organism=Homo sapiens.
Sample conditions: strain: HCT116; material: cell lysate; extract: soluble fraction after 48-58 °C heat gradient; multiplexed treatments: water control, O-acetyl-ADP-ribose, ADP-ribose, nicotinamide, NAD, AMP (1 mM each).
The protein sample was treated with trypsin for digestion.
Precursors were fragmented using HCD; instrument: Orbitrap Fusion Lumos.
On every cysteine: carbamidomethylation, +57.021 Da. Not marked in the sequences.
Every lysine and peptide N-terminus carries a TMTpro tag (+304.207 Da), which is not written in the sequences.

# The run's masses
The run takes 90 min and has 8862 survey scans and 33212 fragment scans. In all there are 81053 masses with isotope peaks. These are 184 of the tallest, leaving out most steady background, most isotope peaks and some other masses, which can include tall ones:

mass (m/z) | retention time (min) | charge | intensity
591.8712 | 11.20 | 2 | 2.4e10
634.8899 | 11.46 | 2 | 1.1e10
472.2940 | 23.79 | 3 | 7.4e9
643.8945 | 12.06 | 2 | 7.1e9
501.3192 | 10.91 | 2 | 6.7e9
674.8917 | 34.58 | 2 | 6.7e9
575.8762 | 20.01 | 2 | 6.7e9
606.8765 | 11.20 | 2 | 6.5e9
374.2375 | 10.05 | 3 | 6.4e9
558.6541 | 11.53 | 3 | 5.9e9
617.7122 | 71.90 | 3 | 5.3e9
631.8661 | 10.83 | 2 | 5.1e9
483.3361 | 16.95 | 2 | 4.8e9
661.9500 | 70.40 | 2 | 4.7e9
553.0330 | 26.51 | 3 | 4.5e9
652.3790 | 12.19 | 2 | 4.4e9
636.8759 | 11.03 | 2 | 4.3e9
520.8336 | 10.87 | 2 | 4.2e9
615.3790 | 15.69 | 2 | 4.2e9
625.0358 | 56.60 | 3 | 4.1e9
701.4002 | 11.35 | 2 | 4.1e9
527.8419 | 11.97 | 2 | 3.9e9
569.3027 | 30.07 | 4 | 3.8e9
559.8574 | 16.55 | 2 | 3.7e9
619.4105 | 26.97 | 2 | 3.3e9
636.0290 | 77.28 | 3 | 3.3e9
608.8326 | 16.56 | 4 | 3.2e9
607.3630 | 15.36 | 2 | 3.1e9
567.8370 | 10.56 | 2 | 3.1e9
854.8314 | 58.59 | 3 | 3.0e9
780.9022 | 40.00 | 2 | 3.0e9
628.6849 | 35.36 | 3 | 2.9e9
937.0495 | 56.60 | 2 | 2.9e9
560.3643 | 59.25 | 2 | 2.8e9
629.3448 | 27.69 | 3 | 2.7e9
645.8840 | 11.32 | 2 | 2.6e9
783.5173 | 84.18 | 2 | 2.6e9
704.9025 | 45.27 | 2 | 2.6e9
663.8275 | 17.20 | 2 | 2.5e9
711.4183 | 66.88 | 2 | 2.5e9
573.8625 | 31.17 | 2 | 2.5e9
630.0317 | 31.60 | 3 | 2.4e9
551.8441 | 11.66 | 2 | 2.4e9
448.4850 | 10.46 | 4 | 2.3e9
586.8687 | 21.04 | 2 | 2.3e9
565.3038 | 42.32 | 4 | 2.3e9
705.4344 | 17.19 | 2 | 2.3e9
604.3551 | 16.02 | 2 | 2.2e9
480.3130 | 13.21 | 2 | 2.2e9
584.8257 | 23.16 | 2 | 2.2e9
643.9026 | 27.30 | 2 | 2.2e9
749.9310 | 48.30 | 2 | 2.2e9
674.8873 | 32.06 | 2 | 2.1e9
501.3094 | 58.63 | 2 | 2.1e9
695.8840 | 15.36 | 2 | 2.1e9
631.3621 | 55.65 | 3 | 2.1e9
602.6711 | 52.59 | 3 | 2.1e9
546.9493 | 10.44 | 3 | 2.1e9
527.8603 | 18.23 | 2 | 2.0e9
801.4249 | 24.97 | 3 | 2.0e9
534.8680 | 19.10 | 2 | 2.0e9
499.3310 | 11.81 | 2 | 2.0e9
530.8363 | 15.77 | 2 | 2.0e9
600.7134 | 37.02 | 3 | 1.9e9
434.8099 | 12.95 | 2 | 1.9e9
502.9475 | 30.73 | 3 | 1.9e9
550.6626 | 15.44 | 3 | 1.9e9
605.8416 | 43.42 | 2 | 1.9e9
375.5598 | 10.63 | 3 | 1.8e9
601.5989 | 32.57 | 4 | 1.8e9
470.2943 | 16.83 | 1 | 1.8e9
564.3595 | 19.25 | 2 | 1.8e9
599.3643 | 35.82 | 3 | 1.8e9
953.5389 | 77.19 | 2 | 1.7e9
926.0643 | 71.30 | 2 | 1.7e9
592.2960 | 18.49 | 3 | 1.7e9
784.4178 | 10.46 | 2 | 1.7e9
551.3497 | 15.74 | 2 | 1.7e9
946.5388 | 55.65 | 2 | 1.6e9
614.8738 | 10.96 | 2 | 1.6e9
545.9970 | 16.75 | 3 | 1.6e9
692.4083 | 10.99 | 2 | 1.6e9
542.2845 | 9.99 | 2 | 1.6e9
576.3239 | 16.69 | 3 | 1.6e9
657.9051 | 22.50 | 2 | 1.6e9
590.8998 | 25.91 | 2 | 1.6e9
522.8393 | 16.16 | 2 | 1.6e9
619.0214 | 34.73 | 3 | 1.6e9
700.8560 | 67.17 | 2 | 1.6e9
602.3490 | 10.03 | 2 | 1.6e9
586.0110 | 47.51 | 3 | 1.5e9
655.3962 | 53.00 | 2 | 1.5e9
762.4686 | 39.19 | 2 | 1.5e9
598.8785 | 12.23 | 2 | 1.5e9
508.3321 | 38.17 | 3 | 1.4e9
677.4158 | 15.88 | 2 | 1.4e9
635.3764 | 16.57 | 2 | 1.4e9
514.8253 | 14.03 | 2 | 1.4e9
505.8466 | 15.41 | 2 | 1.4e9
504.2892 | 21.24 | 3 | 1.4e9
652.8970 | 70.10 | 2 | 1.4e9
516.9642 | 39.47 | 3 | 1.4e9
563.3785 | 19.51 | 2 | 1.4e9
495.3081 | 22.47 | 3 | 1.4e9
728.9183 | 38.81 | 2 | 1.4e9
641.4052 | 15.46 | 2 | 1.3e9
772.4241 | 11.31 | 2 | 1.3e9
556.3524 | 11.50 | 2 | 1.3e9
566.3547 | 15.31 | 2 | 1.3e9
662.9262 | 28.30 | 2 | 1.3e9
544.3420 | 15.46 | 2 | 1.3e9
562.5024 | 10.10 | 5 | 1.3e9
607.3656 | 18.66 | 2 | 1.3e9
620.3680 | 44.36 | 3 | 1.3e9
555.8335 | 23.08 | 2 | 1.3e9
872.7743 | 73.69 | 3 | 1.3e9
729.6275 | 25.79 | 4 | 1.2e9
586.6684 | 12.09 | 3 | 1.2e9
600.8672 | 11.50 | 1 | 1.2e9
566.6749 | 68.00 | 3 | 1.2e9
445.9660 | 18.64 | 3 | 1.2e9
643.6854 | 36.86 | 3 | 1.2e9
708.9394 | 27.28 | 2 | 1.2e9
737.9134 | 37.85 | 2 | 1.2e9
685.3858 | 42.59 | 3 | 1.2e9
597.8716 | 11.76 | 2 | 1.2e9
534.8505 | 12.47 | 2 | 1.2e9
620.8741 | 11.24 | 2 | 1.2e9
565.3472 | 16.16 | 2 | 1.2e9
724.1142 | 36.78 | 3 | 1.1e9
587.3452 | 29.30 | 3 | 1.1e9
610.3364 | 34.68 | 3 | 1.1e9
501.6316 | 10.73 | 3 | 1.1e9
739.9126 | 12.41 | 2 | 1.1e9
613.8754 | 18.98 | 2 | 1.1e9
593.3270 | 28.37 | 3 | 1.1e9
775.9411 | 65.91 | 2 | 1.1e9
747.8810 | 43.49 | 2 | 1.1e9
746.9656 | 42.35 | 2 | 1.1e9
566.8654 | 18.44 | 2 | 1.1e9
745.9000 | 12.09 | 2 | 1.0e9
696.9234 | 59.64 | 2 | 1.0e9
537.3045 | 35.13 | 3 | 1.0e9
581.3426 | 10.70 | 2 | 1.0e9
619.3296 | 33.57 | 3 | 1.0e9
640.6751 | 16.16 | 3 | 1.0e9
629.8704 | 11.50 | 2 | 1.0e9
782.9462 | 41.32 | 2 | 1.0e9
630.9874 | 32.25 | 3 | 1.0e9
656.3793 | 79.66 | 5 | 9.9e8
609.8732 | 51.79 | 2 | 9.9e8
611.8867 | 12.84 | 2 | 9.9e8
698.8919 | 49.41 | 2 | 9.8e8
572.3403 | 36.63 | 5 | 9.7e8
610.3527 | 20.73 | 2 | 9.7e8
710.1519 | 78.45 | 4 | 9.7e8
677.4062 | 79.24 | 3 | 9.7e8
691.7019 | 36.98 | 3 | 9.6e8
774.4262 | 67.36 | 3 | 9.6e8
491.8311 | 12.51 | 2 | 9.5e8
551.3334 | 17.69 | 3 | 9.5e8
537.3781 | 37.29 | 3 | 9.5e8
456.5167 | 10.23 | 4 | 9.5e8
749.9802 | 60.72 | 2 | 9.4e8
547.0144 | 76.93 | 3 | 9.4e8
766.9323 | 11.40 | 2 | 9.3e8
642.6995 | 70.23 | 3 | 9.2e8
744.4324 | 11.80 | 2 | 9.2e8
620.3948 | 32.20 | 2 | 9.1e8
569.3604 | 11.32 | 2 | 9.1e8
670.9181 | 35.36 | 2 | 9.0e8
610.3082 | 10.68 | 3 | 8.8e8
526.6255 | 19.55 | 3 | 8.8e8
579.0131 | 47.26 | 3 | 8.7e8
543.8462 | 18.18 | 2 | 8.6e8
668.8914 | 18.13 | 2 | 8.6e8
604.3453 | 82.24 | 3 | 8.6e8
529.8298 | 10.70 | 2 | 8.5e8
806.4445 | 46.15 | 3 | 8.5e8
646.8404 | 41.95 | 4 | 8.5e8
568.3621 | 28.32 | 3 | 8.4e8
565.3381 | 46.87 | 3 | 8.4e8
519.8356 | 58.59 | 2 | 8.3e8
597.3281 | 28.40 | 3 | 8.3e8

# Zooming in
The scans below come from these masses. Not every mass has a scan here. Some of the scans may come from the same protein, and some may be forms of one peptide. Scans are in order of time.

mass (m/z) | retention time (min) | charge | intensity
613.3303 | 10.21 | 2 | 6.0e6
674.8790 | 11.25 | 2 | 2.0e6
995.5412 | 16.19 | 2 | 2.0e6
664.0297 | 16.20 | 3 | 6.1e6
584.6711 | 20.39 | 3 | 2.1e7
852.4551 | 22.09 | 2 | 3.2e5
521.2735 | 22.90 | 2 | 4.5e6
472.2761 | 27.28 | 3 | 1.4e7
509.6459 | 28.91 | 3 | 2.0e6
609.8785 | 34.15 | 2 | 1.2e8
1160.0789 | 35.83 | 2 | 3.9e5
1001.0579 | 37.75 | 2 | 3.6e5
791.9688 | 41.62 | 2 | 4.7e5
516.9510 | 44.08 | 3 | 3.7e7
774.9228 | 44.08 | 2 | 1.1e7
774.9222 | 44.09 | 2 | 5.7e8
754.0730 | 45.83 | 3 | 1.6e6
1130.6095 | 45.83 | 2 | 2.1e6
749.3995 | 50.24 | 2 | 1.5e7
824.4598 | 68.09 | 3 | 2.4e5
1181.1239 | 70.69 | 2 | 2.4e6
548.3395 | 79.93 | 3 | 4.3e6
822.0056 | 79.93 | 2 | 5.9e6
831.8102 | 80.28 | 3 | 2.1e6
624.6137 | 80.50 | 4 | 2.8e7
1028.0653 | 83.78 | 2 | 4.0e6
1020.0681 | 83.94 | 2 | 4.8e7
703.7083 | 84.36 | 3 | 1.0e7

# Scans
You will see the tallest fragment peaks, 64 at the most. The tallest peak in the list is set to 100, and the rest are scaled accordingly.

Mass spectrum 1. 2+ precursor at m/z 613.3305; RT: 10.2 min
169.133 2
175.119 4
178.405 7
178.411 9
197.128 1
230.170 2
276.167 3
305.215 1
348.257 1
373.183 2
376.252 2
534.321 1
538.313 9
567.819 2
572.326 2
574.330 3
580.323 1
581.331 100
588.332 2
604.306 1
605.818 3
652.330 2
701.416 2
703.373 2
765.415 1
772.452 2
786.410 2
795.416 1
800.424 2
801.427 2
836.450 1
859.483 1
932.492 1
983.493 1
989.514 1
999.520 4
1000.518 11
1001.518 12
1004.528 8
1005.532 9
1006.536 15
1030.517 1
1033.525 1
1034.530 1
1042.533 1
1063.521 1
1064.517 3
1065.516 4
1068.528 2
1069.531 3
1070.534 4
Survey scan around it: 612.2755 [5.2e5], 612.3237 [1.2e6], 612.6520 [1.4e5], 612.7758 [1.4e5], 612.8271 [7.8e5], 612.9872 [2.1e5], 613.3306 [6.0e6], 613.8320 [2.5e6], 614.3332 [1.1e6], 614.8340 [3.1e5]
Peak labels:
ion	m/z
y1	175.119
y5	574.330
y6	703.373
b1	376.252
b3	652.330
b4	765.415
b5	836.450
y3-NH3	373.183
y7-CH4SO	786.410
b3-CH4SO	588.332
b4-CH4SO	701.416
b5-CH4SO	772.452
b6-CH4SO	859.483
b7-H2O	1033.525
a1	348.257
prec-CH4SO++	581.331
tag ion	305.215
b7-H2O isotope	1034.530
Matches:
* AM(ox)EIASQR, 0.90

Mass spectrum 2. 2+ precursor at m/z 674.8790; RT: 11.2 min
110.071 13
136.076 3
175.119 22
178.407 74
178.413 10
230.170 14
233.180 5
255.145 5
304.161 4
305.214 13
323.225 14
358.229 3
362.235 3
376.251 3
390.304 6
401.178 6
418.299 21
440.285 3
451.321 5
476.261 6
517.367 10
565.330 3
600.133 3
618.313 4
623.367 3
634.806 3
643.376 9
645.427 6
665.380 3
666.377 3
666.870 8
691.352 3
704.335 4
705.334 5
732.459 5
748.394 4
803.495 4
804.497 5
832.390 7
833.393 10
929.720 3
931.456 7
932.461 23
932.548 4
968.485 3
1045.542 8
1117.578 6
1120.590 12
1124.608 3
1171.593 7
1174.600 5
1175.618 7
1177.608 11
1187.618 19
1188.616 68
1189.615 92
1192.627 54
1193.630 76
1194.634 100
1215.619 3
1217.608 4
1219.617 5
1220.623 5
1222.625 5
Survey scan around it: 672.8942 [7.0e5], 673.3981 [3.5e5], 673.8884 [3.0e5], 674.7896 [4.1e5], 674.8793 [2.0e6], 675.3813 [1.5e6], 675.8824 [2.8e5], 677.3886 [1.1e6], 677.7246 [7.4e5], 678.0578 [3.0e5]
Peak labels:
ion	m/z
y1	175.119
y2	304.161
y6	704.335
y7	832.390
y8	931.456
b1	418.299
b2	517.367
b3	645.427
b4	732.459
b5	803.495
y3-NH3	401.178
a1	390.304
tag ion	305.214
Matches:
* LVQSAQNER, 0.90

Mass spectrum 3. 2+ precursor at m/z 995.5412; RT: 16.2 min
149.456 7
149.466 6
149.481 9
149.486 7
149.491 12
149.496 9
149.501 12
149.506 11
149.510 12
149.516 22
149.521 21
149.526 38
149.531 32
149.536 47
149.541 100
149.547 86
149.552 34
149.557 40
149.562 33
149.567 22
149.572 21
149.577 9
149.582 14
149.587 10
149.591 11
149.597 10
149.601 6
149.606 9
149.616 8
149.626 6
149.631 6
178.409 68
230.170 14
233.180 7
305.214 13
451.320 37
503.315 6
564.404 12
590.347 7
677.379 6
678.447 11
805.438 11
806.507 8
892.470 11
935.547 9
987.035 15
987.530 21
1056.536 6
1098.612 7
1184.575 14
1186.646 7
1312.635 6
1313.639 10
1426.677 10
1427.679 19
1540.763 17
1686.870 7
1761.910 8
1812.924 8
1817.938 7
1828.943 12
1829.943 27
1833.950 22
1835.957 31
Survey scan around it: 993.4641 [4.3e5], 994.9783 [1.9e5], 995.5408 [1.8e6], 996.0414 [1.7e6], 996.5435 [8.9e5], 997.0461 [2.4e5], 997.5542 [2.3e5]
Peak labels:
ion	m/z
y1	451.320
y2	564.404
y3	678.447
y4	806.507
y5	935.547
y6	1098.612
b2	503.315
b3	590.347
b4	677.379
b5	805.438
b6	892.470
b8	1184.575
b9	1312.635
b10	1426.677
prec-NH3++	987.035
tag ion	305.214
prec-NH3++ isotope	987.530
Matches:
* PTSSQSYEQNIK, 0.90

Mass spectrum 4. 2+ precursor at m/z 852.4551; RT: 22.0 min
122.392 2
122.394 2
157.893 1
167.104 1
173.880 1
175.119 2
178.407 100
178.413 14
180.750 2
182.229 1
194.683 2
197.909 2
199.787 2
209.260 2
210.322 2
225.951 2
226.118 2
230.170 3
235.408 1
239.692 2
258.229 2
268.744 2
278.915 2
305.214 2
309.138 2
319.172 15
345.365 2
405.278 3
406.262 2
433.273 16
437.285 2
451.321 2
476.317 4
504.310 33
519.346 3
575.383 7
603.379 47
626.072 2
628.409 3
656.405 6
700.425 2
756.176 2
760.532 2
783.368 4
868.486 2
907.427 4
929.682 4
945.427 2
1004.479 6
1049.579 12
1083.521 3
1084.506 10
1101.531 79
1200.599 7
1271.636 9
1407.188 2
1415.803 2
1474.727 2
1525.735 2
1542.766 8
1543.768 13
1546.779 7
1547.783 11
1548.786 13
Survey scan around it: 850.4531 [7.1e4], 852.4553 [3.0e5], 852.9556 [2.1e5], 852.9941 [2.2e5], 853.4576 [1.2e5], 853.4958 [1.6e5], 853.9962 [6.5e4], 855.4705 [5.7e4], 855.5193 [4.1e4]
Peak labels:
ion	m/z
y1	175.119
y3	319.172
y9	907.427
y10	1004.479
y11	1101.531
y12	1200.599
y13	1271.636
b1	433.273
b2	504.310
b3	603.379
b4	700.425
y11-H2O	1083.521
y11-NH3	1084.506
a1	405.278
a2	476.317
a3	575.383
int PAG	226.118
tag ion	305.214
Matches:
* QAVPPPAGFTDSGR, 0.99

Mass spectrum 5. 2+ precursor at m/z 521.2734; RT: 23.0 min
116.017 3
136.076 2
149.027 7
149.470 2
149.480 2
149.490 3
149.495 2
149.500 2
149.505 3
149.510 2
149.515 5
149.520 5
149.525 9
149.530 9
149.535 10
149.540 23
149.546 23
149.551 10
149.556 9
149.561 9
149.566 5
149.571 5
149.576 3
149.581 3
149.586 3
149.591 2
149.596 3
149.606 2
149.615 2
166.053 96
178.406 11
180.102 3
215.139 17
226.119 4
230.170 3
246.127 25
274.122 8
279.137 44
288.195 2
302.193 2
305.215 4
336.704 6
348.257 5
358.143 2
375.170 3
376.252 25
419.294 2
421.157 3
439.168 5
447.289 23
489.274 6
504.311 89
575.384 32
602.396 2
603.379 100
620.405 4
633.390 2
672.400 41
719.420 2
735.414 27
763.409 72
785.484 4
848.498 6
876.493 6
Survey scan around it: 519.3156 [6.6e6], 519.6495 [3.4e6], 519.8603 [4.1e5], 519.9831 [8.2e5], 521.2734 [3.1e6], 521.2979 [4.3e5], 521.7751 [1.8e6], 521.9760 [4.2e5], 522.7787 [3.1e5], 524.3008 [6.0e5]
Peak labels:
ion	m/z
y1	166.053
y2	279.137
y3	439.168
b1	376.252
b2	447.289
b3	504.311
b4	603.379
b5	763.409
b6	876.493
y2-CH4SO	215.139
y3-CH4SO	375.170
y3-H2O	421.157
a1	348.257
a2	419.294
a4	575.384
a5	735.414
a6	848.498
prec-CH4SO++	489.274
int CL-CO	246.127
int CL	274.122
tag ion	305.215
Matches:
* AAGVCLM(ox), 0.99

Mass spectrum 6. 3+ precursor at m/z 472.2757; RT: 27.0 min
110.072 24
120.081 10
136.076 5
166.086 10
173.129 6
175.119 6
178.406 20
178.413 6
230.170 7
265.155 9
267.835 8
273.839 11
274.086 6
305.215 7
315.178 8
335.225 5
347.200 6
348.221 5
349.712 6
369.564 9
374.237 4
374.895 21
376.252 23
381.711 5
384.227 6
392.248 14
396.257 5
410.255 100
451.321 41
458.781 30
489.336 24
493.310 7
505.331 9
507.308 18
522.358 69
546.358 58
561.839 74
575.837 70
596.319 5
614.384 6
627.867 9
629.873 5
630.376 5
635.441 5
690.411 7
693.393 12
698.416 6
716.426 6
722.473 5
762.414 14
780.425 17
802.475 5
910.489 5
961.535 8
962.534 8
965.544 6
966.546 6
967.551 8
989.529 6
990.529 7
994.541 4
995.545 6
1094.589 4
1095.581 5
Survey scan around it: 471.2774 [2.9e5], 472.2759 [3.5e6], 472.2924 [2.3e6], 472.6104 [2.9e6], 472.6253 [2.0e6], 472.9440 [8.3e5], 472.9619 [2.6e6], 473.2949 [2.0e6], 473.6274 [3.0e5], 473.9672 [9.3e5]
Peak labels:
ion	m/z
y1	166.086
y2	265.155
y5	596.319
y8	910.489
b1	392.248
b2	505.331
b5++	410.255
b6++	458.781
b7++	507.308
b8++	575.837
b5-NH3	802.475
int GTR	315.178
imm(H)	110.072
imm(F)	120.081
tag ion	305.215
Matches:
* SLGTRPPHVF, 0.99

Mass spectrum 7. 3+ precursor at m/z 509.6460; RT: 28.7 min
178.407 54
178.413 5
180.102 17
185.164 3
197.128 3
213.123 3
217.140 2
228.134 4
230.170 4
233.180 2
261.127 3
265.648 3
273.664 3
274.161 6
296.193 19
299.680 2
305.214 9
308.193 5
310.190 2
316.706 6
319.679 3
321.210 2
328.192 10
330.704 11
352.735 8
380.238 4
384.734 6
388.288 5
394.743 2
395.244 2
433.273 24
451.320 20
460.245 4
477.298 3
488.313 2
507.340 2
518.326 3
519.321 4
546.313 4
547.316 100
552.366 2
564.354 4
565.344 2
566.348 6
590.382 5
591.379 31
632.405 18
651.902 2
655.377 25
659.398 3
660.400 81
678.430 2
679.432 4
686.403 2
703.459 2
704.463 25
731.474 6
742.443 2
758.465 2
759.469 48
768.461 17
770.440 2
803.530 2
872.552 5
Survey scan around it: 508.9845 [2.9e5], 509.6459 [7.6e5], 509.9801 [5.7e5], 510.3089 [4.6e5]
Peak labels:
ion	m/z
y1	451.320
y3	655.377
y3++	328.192
y4	768.461
y4++	384.734
b1	433.273
b2	547.316
b3	660.400
b4	759.469
b5	872.552
y3-CH4SO	591.379
y3-CH4SO++	296.193
y3-NH3++	319.679
y4-CH4SO	704.463
y4-CH4SO++	352.735
y5-CH4SO	803.530
b4-NH3	742.443
a2	519.321
a3	632.405
a4	731.474
prec-CH4SO+++	488.313
int NL	228.134
int IM(ox)	261.127
tag ion	305.214
Matches:
* QNLVIM(ox)GK, 0.99

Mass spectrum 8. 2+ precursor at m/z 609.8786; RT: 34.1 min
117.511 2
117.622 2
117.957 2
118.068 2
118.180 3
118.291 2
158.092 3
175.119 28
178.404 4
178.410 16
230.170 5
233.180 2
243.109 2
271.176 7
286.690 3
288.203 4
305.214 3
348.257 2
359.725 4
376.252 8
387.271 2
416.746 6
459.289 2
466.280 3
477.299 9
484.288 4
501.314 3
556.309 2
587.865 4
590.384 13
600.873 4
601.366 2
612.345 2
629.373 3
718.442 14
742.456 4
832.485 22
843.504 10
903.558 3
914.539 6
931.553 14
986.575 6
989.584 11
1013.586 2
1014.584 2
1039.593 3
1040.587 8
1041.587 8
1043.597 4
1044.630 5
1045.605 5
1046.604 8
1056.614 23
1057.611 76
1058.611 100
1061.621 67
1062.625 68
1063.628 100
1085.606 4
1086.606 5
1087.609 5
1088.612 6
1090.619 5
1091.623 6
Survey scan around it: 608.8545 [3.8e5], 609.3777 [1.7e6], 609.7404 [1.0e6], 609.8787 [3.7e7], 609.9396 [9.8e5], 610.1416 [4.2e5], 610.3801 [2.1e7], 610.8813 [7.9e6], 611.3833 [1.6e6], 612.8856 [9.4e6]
Peak labels:
ion	m/z
y1	175.119
y2	288.203
y3	387.271
y4	501.314
y5	629.373
y6	742.456
y7	843.504
b1	376.252
b2	477.299
b3	590.384
b4	718.442
b5	832.485
b6	931.553
b7	1044.630
y1-NH3	158.092
y2-NH3	271.176
y4-NH3	484.288
y5-NH3	612.345
b2-H2O	459.289
a1	348.257
a6	903.558
prec-H2O++	600.873
prec-NH3++	601.366
tag ion	305.214
Matches:
* ATLQNVLR, 0.99

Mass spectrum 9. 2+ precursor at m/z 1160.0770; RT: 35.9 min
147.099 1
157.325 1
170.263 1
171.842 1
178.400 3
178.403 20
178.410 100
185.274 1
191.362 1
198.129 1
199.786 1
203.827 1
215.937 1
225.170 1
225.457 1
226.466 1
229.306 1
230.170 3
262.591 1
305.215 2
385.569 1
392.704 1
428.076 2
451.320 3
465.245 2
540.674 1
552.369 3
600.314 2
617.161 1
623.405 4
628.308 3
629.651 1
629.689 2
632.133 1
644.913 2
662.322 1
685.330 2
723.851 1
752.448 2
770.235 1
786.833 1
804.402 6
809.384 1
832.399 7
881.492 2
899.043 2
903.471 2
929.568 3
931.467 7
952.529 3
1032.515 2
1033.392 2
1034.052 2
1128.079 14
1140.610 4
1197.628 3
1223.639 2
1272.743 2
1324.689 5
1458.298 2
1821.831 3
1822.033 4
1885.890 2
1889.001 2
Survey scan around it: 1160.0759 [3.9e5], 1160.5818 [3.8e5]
Peak labels:
ion	m/z
y1	451.320
y2	552.369
y3	623.405
y4	752.448
y5	881.492
y6	952.529
y8	1140.610
b1	465.245
b2	628.308
b3	685.330
b4	832.399
b5	931.467
b6	1032.515
y9-CH4SO	1223.639
y10-CH4SO	1324.689
a2	600.314
a4	804.402
a5	903.471
prec-CH4SO++	1128.079
tag ion	305.215
Matches:
* CYGFVTM(ox)STAEEATK, 0.99

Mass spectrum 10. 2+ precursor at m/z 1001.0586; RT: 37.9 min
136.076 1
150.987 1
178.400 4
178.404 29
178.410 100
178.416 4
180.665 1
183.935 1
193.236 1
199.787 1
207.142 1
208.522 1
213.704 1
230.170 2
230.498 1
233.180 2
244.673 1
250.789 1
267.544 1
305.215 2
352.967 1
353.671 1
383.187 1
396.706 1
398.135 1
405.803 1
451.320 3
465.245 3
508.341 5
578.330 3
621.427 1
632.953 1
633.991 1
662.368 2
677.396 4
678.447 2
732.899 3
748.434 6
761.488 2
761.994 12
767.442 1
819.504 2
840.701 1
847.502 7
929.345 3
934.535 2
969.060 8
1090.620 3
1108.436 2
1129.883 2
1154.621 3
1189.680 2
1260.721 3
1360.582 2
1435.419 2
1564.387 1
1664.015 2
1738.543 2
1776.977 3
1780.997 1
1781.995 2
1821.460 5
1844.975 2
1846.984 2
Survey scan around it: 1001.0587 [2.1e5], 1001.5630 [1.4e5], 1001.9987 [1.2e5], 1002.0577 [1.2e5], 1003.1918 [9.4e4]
Peak labels:
ion	m/z
y1	451.320
y2	508.341
y3	621.427
y4	678.447
y8	1154.621
b1	465.245
b2	578.330
b3	677.396
b4	748.434
b5	847.502
b6	934.535
y5-CH4SO	761.488
y8-CH4SO	1090.620
y9-CH4SO	1189.680
y10-CH4SO	1260.721
a5	819.504
prec-CH4SO++	969.060
tag ion	305.215
Matches:
* CIVAVSQNM(ox)GIGK, 0.90

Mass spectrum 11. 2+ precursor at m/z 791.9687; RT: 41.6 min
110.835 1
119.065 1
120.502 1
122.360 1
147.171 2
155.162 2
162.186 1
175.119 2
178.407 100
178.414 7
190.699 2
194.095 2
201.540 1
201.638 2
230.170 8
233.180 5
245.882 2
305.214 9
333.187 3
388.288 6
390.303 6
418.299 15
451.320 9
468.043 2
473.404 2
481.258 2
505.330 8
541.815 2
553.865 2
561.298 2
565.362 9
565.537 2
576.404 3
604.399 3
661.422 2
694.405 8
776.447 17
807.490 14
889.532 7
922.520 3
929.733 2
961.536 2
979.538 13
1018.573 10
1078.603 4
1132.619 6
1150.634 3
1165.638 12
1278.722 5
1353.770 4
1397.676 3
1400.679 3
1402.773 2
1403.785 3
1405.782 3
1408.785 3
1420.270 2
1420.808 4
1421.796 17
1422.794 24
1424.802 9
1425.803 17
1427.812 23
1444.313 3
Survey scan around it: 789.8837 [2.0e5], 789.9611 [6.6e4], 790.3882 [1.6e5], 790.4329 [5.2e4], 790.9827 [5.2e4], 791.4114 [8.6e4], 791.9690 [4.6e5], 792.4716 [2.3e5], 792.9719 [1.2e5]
Peak labels:
ion	m/z
y1	451.320
y2	565.362
y3	694.405
y4	807.490
y5	922.520
y6	979.538
y7	1078.603
y8	1165.638
b1	418.299
b2	505.330
b3	604.399
b4	661.422
b5	776.447
b6	889.532
b7	1018.573
b8	1132.619
y6-H2O	961.536
a1	390.303
a3	576.404
tag ion	305.214
Matches:
* LSVGDIENK, 0.99

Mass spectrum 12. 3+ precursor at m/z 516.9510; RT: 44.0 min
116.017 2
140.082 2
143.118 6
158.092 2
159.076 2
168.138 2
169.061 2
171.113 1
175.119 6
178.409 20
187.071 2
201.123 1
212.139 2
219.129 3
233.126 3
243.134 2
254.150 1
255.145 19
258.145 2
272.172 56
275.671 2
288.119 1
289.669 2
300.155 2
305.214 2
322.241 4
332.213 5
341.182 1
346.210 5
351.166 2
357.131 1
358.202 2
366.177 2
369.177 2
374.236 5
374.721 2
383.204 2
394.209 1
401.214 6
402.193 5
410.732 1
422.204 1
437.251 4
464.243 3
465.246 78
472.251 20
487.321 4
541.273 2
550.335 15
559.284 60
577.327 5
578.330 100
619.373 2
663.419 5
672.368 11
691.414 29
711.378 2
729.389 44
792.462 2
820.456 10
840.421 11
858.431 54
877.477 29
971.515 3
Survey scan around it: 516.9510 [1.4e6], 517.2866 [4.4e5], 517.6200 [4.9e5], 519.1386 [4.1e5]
Peak labels:
ion	m/z
y1	175.119
y2	272.172
y3	401.214
y4	472.251
y5	559.284
y6	672.368
y7	729.389
y8	858.431
y9	971.515
b1	465.246
b2	578.330
b3	691.414
b4	820.456
b5	877.477
y1-NH3	158.092
y2-NH3	255.145
y3-H2O	383.204
y5-H2O	541.273
y7-H2O	711.378
y8-H2O	840.421
a1	437.251
a2	550.335
a3	663.419
a4	792.462
int GL-CO	143.118
int SA	159.076
int EG-H2O	169.061
int GL	171.113
int EG	187.071
int LS	201.123
int IE	243.134
int GLS	258.145
int SAE	288.119
int IEG	300.155
tag ion	305.214
Matches:
* CLIEGLSAEPR, 0.99

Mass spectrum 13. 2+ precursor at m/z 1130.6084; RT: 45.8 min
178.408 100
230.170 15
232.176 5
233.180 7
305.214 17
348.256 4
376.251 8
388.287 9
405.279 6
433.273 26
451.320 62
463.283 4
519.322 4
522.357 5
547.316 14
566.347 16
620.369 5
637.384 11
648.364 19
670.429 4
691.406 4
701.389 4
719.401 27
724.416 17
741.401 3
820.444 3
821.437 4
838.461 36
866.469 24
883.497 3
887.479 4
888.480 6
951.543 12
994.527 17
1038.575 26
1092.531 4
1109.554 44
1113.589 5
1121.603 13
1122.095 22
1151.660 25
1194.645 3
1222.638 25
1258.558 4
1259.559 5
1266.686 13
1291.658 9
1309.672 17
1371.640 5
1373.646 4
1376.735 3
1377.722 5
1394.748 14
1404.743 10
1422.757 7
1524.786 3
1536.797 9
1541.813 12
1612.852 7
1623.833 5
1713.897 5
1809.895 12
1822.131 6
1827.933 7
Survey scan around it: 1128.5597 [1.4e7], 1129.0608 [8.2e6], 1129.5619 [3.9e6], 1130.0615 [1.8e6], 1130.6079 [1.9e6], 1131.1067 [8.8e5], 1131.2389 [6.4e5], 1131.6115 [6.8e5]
Peak labels:
ion	m/z
y1	451.320
y2	566.347
y3	637.384
y4	724.416
y5	838.461
y6	951.543
y7	1038.575
y8	1151.660
y9	1266.686
y10	1394.748
y11	1541.813
y12	1612.852
y13	1713.897
y14	1827.933
b1	433.273
b2	547.316
b3	648.364
b4	719.401
b5	866.469
b6	994.527
b7	1109.554
b8	1222.638
b9	1309.672
b10	1422.757
b11	1536.797
b12	1623.833
b14	1809.895
y5-H2O	820.444
y5-NH3	821.437
y10-H2O	1376.735
y10-NH3	1377.722
y11-NH3	1524.786
b4-H2O	701.389
b7-NH3	1092.531
b9-H2O	1291.658
b10-H2O	1404.743
a1	405.279
a2	519.322
a3	620.369
a4	691.406
a8	1194.645
prec-H2O++	1121.603
prec-NH3++	1122.095
tag ion	305.214
Matches:
* QNTAFQDLSINSADK, 0.99

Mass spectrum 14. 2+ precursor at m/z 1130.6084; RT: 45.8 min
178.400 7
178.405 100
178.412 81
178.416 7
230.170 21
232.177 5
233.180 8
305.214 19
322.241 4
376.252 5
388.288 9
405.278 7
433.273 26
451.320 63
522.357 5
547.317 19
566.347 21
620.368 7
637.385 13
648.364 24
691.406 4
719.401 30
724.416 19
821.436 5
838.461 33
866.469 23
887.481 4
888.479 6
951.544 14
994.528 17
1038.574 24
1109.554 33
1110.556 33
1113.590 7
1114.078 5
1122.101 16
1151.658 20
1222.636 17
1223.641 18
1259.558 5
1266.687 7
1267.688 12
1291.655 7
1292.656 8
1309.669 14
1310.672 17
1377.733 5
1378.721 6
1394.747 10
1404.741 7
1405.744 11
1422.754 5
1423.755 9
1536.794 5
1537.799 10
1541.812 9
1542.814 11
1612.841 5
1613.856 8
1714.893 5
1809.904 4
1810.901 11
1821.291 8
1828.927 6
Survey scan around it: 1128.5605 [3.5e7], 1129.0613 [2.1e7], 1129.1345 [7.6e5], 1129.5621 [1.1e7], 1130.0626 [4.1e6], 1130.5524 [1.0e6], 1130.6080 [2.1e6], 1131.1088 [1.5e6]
The same precursor as scan 13 and at about the same time. Shared peaks include that scan's y5, y6, y7, y8, y9, y10, y11 and y12.
Peak labels:
ion	m/z
y1	451.320
y2	566.347
y3	637.385
y4	724.416
y5	838.461
y6	951.544
y7	1038.574
y8	1151.658
y9	1266.687
y10	1394.747
y11	1541.812
y12	1612.841
b1	433.273
b2	547.317
b3	648.364
b4	719.401
b5	866.469
b6	994.528
b7	1109.554
b8	1222.636
b9	1309.669
b10	1422.754
b11	1536.794
b14	1809.904
y5-NH3	821.436
y14-NH3	1810.901
b9-H2O	1291.655
b9-NH3	1292.656
b10-H2O	1404.741
a1	405.278
a3	620.368
a4	691.406
prec-NH3++	1122.101
tag ion	305.214
b7 isotope	1110.556
b8 isotope	1223.641
b9 isotope	1310.672
b10-H2O isotope	1405.744
b10 isotope	1423.755
b11 isotope	1537.799
y11 isotope	1542.814
y12 isotope	1613.856
Matches:
* QNTAFQDLSINSADK, 0.99

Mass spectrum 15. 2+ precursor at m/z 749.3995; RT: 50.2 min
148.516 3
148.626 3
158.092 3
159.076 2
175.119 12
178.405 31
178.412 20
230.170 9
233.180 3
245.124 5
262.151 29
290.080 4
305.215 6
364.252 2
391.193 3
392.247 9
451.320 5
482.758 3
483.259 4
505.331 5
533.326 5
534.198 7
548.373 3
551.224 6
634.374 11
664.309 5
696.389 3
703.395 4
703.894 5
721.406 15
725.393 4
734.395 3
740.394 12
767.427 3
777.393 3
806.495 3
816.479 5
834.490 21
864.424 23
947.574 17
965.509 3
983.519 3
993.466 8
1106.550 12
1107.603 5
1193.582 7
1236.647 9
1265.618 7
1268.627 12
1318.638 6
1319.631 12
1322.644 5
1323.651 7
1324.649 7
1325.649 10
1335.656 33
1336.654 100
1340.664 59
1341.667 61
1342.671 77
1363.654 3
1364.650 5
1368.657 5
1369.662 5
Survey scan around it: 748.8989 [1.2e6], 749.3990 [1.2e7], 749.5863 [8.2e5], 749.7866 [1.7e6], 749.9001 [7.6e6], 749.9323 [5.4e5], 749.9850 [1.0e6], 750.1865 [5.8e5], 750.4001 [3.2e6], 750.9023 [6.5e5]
Peak labels:
ion	m/z
y1	175.119
y2	262.151
y3	391.193
y4	551.224
y5	664.309
y6	777.393
y7	864.424
y8	993.466
y9	1106.550
b1	392.247
b2	505.331
b3	634.374
b4	721.406
b5	834.490
b6	947.574
b7	1107.603
b8	1236.647
y1-NH3	158.092
y2-NH3	245.124
y4-NH3	534.198
b4-H2O	703.395
b5-H2O	816.479
a1	364.252
a5	806.495
prec-H2O++	740.394
tag ion	305.215
Matches:
* SLESLICESR, 0.99

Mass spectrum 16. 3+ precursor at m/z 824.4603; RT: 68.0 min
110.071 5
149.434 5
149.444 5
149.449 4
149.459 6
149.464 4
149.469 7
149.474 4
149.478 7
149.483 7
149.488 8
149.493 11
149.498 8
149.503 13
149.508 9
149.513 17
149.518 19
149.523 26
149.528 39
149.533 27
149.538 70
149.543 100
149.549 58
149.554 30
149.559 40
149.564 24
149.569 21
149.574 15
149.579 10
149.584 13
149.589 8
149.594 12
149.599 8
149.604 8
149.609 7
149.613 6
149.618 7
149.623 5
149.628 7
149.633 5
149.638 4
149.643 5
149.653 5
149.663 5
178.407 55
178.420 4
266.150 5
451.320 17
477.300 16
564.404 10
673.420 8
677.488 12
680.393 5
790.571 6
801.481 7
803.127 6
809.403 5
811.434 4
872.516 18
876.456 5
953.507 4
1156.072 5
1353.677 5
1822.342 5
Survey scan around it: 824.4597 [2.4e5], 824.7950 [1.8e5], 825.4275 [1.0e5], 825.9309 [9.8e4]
Peak labels:
ion	m/z
y1	451.320
y2	564.404
y3	677.488
y4	790.571
b3	680.393
b4	811.434
b6	953.507
prec-CH4SO+++	803.127
imm(H)	110.071
Matches:
* EFVMAAGTANTM(ox)HLLIK, 0.90

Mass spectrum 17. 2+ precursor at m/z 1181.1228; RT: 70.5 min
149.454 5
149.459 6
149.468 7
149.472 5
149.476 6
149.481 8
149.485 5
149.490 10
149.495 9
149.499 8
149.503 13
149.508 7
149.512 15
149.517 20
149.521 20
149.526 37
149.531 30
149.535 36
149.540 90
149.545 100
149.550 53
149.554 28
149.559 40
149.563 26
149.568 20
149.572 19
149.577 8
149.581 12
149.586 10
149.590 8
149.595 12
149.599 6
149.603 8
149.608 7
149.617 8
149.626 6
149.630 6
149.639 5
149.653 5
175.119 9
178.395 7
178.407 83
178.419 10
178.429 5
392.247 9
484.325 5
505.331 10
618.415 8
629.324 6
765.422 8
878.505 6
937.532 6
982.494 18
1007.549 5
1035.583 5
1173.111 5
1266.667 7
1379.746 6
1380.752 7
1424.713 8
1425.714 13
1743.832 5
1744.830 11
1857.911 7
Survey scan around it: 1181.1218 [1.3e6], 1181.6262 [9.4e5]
Peak labels:
ion	m/z
y1	175.119
y5	629.324
y9	982.494
y13	1424.713
y16	1743.832
b1	392.247
b2	505.331
b3	618.415
b6	937.532
b9	1266.667
b10	1379.746
b10 isotope	1380.752
y13 isotope	1425.714
Matches:
* SILGFDSNQLPANAPIEDR, 0.90

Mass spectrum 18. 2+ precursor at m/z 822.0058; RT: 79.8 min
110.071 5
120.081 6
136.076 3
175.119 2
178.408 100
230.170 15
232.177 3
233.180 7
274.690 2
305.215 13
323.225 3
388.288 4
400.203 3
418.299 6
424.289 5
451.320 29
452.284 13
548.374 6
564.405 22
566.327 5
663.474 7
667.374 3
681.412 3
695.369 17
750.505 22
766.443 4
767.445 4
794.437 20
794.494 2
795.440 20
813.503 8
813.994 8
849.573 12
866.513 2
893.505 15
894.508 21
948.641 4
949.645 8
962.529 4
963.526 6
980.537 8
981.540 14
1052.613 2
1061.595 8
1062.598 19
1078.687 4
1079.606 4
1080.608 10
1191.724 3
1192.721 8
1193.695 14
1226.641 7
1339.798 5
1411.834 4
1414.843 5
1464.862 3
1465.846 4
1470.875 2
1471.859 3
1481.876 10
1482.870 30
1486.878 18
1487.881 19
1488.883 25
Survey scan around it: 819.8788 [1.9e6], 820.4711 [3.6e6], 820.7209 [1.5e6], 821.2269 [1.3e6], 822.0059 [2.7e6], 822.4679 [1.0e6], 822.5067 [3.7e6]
Peak labels:
ion	m/z
y1	451.320
y2	564.405
y3	663.474
y4	750.505
y5	849.573
y6	948.641
y8	1191.724
b1	452.284
b2	566.327
b3	695.369
b4	794.437
b5	893.505
b6	980.537
b7	1079.606
b6-H2O	962.529
b7-H2O	1061.595
a1	424.289
a3	667.374
a4	766.443
imm(F)	120.081
tag ion	305.215
b4 isotope	795.440
Matches:
* FNEVVSVLK, 0.99

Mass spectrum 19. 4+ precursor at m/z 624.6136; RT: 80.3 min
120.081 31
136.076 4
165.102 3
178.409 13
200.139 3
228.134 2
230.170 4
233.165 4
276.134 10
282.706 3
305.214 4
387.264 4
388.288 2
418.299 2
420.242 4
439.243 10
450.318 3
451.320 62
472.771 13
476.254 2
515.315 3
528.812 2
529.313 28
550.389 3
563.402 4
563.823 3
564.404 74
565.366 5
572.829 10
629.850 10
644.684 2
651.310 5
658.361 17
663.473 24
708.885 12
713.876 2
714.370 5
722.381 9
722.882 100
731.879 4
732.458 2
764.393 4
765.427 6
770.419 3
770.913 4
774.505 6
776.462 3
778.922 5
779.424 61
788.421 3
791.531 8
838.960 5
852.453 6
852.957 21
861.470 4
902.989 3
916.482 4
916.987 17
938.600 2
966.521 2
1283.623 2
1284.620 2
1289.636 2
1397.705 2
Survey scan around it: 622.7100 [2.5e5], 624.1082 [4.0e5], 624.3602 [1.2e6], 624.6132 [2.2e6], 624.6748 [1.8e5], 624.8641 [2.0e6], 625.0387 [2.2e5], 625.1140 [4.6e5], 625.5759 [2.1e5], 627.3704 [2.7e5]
Peak labels:
ion	m/z
y1	451.320
y2	564.404
y2++	282.706
y3	663.473
y4	791.531
b3	651.310
b4	764.393
y4-NH3	774.505
b11-H2O++	778.922
imm(Y)	136.076
tag ion	305.214
b11-H2O++ isotope	779.424
Matches:
* GCELYVQLHGIQQVLK selected as M+2, 0.60
* GCELYVQ(deam)LHGIQQVLK selected as M+1, 0.10
* other, 0.30

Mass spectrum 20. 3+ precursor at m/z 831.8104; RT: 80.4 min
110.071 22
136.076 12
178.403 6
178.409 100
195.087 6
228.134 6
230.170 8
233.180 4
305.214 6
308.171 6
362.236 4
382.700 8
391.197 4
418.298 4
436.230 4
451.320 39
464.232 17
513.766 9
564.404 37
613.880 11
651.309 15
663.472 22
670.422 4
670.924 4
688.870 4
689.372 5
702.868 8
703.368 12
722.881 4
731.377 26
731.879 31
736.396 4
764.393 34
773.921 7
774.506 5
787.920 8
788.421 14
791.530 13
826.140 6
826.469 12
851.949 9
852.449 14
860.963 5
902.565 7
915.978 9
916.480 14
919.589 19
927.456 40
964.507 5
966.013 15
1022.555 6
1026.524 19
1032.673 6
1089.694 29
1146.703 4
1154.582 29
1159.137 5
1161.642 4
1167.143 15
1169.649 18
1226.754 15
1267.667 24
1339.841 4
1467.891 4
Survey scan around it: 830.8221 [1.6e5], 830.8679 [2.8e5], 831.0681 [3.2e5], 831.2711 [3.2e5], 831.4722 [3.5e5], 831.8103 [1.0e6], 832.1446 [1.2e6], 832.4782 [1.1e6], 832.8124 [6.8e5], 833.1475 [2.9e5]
Peak labels:
ion	m/z
y1	451.320
y2	564.404
y3	663.472
y4	791.530
y5	919.589
y6	1032.673
y7	1089.694
y8	1226.754
y8++	613.880
y9	1339.841
y9++	670.422
y10	1467.891
b1	362.236
b3	651.309
b4	764.393
b5	927.456
b6	1026.524
b7	1154.582
b8	1267.667
b9++	702.868
b10++	731.377
b11++	787.920
b12++	851.949
b13++	915.978
y4-NH3	774.506
y5-NH3	902.565
a4	736.396
prec-NH3+++	826.140
int HG	195.087
int VQ	228.134
int LHG	308.171
int YVQ	391.197
int QLHG	436.230
imm(H)	110.071
imm(Y)	136.076
tag ion	305.214
y9++ isotope	670.924
b9++ isotope	703.368
b10++ isotope	731.879
b11++ isotope	788.421
prec-NH3+++ isotope	826.469
b12++ isotope	852.449
b13++ isotope	916.480
Matches:
* GCELYVQLHGIQQVLK, 0.99

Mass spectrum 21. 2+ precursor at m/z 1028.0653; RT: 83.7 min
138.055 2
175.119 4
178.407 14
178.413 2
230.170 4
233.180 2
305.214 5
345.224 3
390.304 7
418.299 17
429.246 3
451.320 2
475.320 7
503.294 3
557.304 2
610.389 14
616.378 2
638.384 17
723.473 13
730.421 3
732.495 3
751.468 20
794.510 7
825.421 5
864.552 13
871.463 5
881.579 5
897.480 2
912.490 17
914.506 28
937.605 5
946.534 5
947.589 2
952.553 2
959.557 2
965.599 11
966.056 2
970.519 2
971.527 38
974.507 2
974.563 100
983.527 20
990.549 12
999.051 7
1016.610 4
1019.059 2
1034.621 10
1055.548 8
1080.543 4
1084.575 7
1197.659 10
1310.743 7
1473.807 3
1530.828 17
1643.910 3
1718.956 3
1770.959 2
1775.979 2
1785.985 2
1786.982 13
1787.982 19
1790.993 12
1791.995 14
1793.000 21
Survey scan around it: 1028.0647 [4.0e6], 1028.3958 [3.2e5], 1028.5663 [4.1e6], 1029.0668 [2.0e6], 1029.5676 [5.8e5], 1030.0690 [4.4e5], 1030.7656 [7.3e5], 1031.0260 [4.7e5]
Peak labels:
ion	m/z
y1	175.119
y3	345.224
y5	503.294
y6	616.378
y7	730.421
b1	418.299
b2	475.320
b3	638.384
b4	751.468
b5	864.552
b6	965.599
y4-NH3	429.246
y9-H2O	912.490
b6-H2O	947.589
a1	390.304
a3	610.389
a4	723.473
a6	937.605
prec-H2O++	1019.059
tag ion	305.214
Matches:
* LGYILTCP(ox)SNLGTGLR, 0.70
* other, 0.30

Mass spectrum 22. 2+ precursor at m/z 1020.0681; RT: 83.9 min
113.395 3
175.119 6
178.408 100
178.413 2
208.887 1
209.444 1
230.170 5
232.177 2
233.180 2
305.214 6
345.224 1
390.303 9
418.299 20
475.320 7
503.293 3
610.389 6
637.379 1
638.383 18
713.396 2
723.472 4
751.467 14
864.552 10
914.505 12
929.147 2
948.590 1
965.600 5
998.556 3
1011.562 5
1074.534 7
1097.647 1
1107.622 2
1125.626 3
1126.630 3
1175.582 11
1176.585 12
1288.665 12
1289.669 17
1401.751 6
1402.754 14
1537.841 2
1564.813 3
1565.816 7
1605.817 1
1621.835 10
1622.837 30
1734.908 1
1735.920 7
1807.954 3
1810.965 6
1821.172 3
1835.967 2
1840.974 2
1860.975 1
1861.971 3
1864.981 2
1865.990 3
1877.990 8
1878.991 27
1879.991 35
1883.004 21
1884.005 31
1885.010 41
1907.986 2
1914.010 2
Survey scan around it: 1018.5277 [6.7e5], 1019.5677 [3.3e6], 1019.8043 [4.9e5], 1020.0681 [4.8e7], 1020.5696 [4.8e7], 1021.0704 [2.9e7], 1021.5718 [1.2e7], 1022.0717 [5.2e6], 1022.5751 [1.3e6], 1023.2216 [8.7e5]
Peak labels:
ion	m/z
y1	175.119
y3	345.224
y5	503.293
y9	914.505
y10	1074.534
y11	1175.582
y12	1288.665
y13	1401.751
y14	1564.813
y15	1621.835
b1	418.299
b2	475.320
b3	638.383
b4	751.467
b5	864.552
b6	965.600
b7	1125.626
y7-NH3	713.396
b7-H2O	1107.622
b14-NH3	1734.908
a1	390.303
a3	610.389
a4	723.472
prec-NH3++	1011.562
tag ion	305.214
b7 isotope	1126.630
y11 isotope	1176.585
y12 isotope	1289.669
Matches:
* LGYILTCPSNLGTGLR, 0.99

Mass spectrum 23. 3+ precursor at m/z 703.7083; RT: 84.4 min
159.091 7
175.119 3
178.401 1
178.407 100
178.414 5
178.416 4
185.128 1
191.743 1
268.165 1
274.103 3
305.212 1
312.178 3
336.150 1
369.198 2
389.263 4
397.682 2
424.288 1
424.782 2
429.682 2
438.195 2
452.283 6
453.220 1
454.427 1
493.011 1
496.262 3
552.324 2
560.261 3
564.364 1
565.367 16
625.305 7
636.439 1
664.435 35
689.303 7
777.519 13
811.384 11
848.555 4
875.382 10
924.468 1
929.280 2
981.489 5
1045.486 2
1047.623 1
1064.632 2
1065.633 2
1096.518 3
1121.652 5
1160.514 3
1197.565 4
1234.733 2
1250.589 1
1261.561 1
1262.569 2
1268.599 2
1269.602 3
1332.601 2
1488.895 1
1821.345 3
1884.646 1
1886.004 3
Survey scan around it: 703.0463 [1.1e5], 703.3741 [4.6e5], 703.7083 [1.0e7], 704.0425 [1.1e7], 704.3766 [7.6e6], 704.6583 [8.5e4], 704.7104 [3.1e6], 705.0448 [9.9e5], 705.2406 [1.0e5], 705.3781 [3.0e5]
Peak labels:
ion	m/z
y1	175.119
y2	312.178
y4	560.261
y5	689.303
y6	875.382
y6++	438.195
y8	1045.486
y9	1160.514
y10	1261.561
y11	1332.601
b1	452.283
b2	565.367
b3	664.435
b4	777.519
b5	848.555
b7	1064.632
b8	1121.652
b9	1234.733
y4-CH4SO	496.262
y5-CH4SO	625.305
y5-H2O++	336.150
y6-CH4SO	811.384
y6-NH3++	429.682
y7-CH4SO	924.468
y8-CH4SO	981.489
y9-CH4SO	1096.518
y10-CH4SO	1197.565
y11-CH4SO	1268.599
a1	424.288
a3	636.439
int LA	185.128
int TDG	274.103
imm(W)	159.091
tag ion	305.212
y11-CH4SO isotope	1269.602
Matches:
* FLVLATDGLWETM(ox)HR, 0.99

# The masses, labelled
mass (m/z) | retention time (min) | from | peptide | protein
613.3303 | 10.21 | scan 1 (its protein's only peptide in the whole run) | AM(ox)EIASQR | RIOK1 (rests on one peptide)
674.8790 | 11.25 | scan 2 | LVQSAQNER | KNL1
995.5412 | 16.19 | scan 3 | PTSSQSYEQNIK | EIF4E2
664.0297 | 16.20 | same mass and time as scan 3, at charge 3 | PTSSQSYEQNIK | EIF4E2
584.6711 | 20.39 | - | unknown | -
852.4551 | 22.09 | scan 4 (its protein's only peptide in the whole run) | QAVPPPAGFTDSGR | TPGS1 (rests on one peptide)
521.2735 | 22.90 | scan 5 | AAGVCLM(ox) | KPNB1
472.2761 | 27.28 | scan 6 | SLGTRPPHVF | MYO6
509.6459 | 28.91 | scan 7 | QNLVIM(ox)GK | DHFR
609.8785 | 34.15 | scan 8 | ATLQNVLR | KPNB1
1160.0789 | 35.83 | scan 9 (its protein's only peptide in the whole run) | CYGFVTM(ox)STAEEATK | SAFB (rests on one peptide)
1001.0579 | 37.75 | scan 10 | CIVAVSQNM(ox)GIGK | DHFR (or a close relative)
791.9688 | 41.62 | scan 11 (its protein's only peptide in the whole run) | LSVGDIENK | SLC20A1 (rests on one peptide)
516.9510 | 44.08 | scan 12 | CLIEGLSAEPR | KPNB1
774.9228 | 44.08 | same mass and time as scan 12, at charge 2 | CLIEGLSAEPR | KPNB1
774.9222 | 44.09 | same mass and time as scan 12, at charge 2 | CLIEGLSAEPR | KPNB1
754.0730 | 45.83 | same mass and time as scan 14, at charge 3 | QNTAFQDLSINSADK | KNL1
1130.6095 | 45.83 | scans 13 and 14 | QNTAFQDLSINSADK | KNL1
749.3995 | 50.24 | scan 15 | SLESLICESR | MYO6
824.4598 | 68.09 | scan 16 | EFVMAAGTANTM(ox)HLLIK | ARHGAP18
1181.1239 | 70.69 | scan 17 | SILGFDSNQLPANAPIEDR | PDP1
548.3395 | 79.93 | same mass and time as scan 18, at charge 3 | FNEVVSVLK | MYO6
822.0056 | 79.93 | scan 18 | FNEVVSVLK | MYO6
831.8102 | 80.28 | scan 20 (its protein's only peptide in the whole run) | GCELYVQLHGIQQVLK | PRKAR1B (rests on one peptide)
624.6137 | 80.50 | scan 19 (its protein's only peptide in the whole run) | GCELYVQLHGIQQVLK selected as M+2 (uncertain) | PRKAR1B, if the peptide is right (rests on one peptide)
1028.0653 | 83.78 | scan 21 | LGYILTCP(ox)SNLGTGLR (uncertain) | CKMT1A (or a close relative), if the peptide is right
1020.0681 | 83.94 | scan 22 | LGYILTCPSNLGTGLR | CKMT1A (or a close relative)
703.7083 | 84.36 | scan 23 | FLVLATDGLWETM(ox)HR | PDP1

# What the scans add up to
- Scans 2, 13 and 14: 2 peptides of Outer kinetochore KNL1 complex subunit KNL1 (KNL1, Q8NG31). These scans cover residues 394-408 and 2023-2031 of its 2342 residues.
- Scans 5, 8 and 12: 3 peptides of Importin subunit beta-1 (KPNB1, Q14974). These scans cover residues 347-353, 455-465 and 586-593 of its 876 residues.
- Scans 6, 15 and 18: 3 peptides of Unconventional myosin-VI (MYO6, Q9UM54). These scans cover residues 119-128, 604-613 and 853-861 of its 1294 residues.
- Scans 7 and 10: 2 peptides of Dihydrofolate reductase (DHFR, P00374). These scans cover residues 7-19 and 48-55 of its 187 residues. 1 of the peptides could also come from a close relative.
- Scans 17 and 23: 2 peptides of [Pyruvate dehydrogenase [acetyl-transferring]]-phosphatase 1, mitochondrial (PDP1, Q9P0J1). These scans cover residues 108-126 and 412-426 of its 537 residues.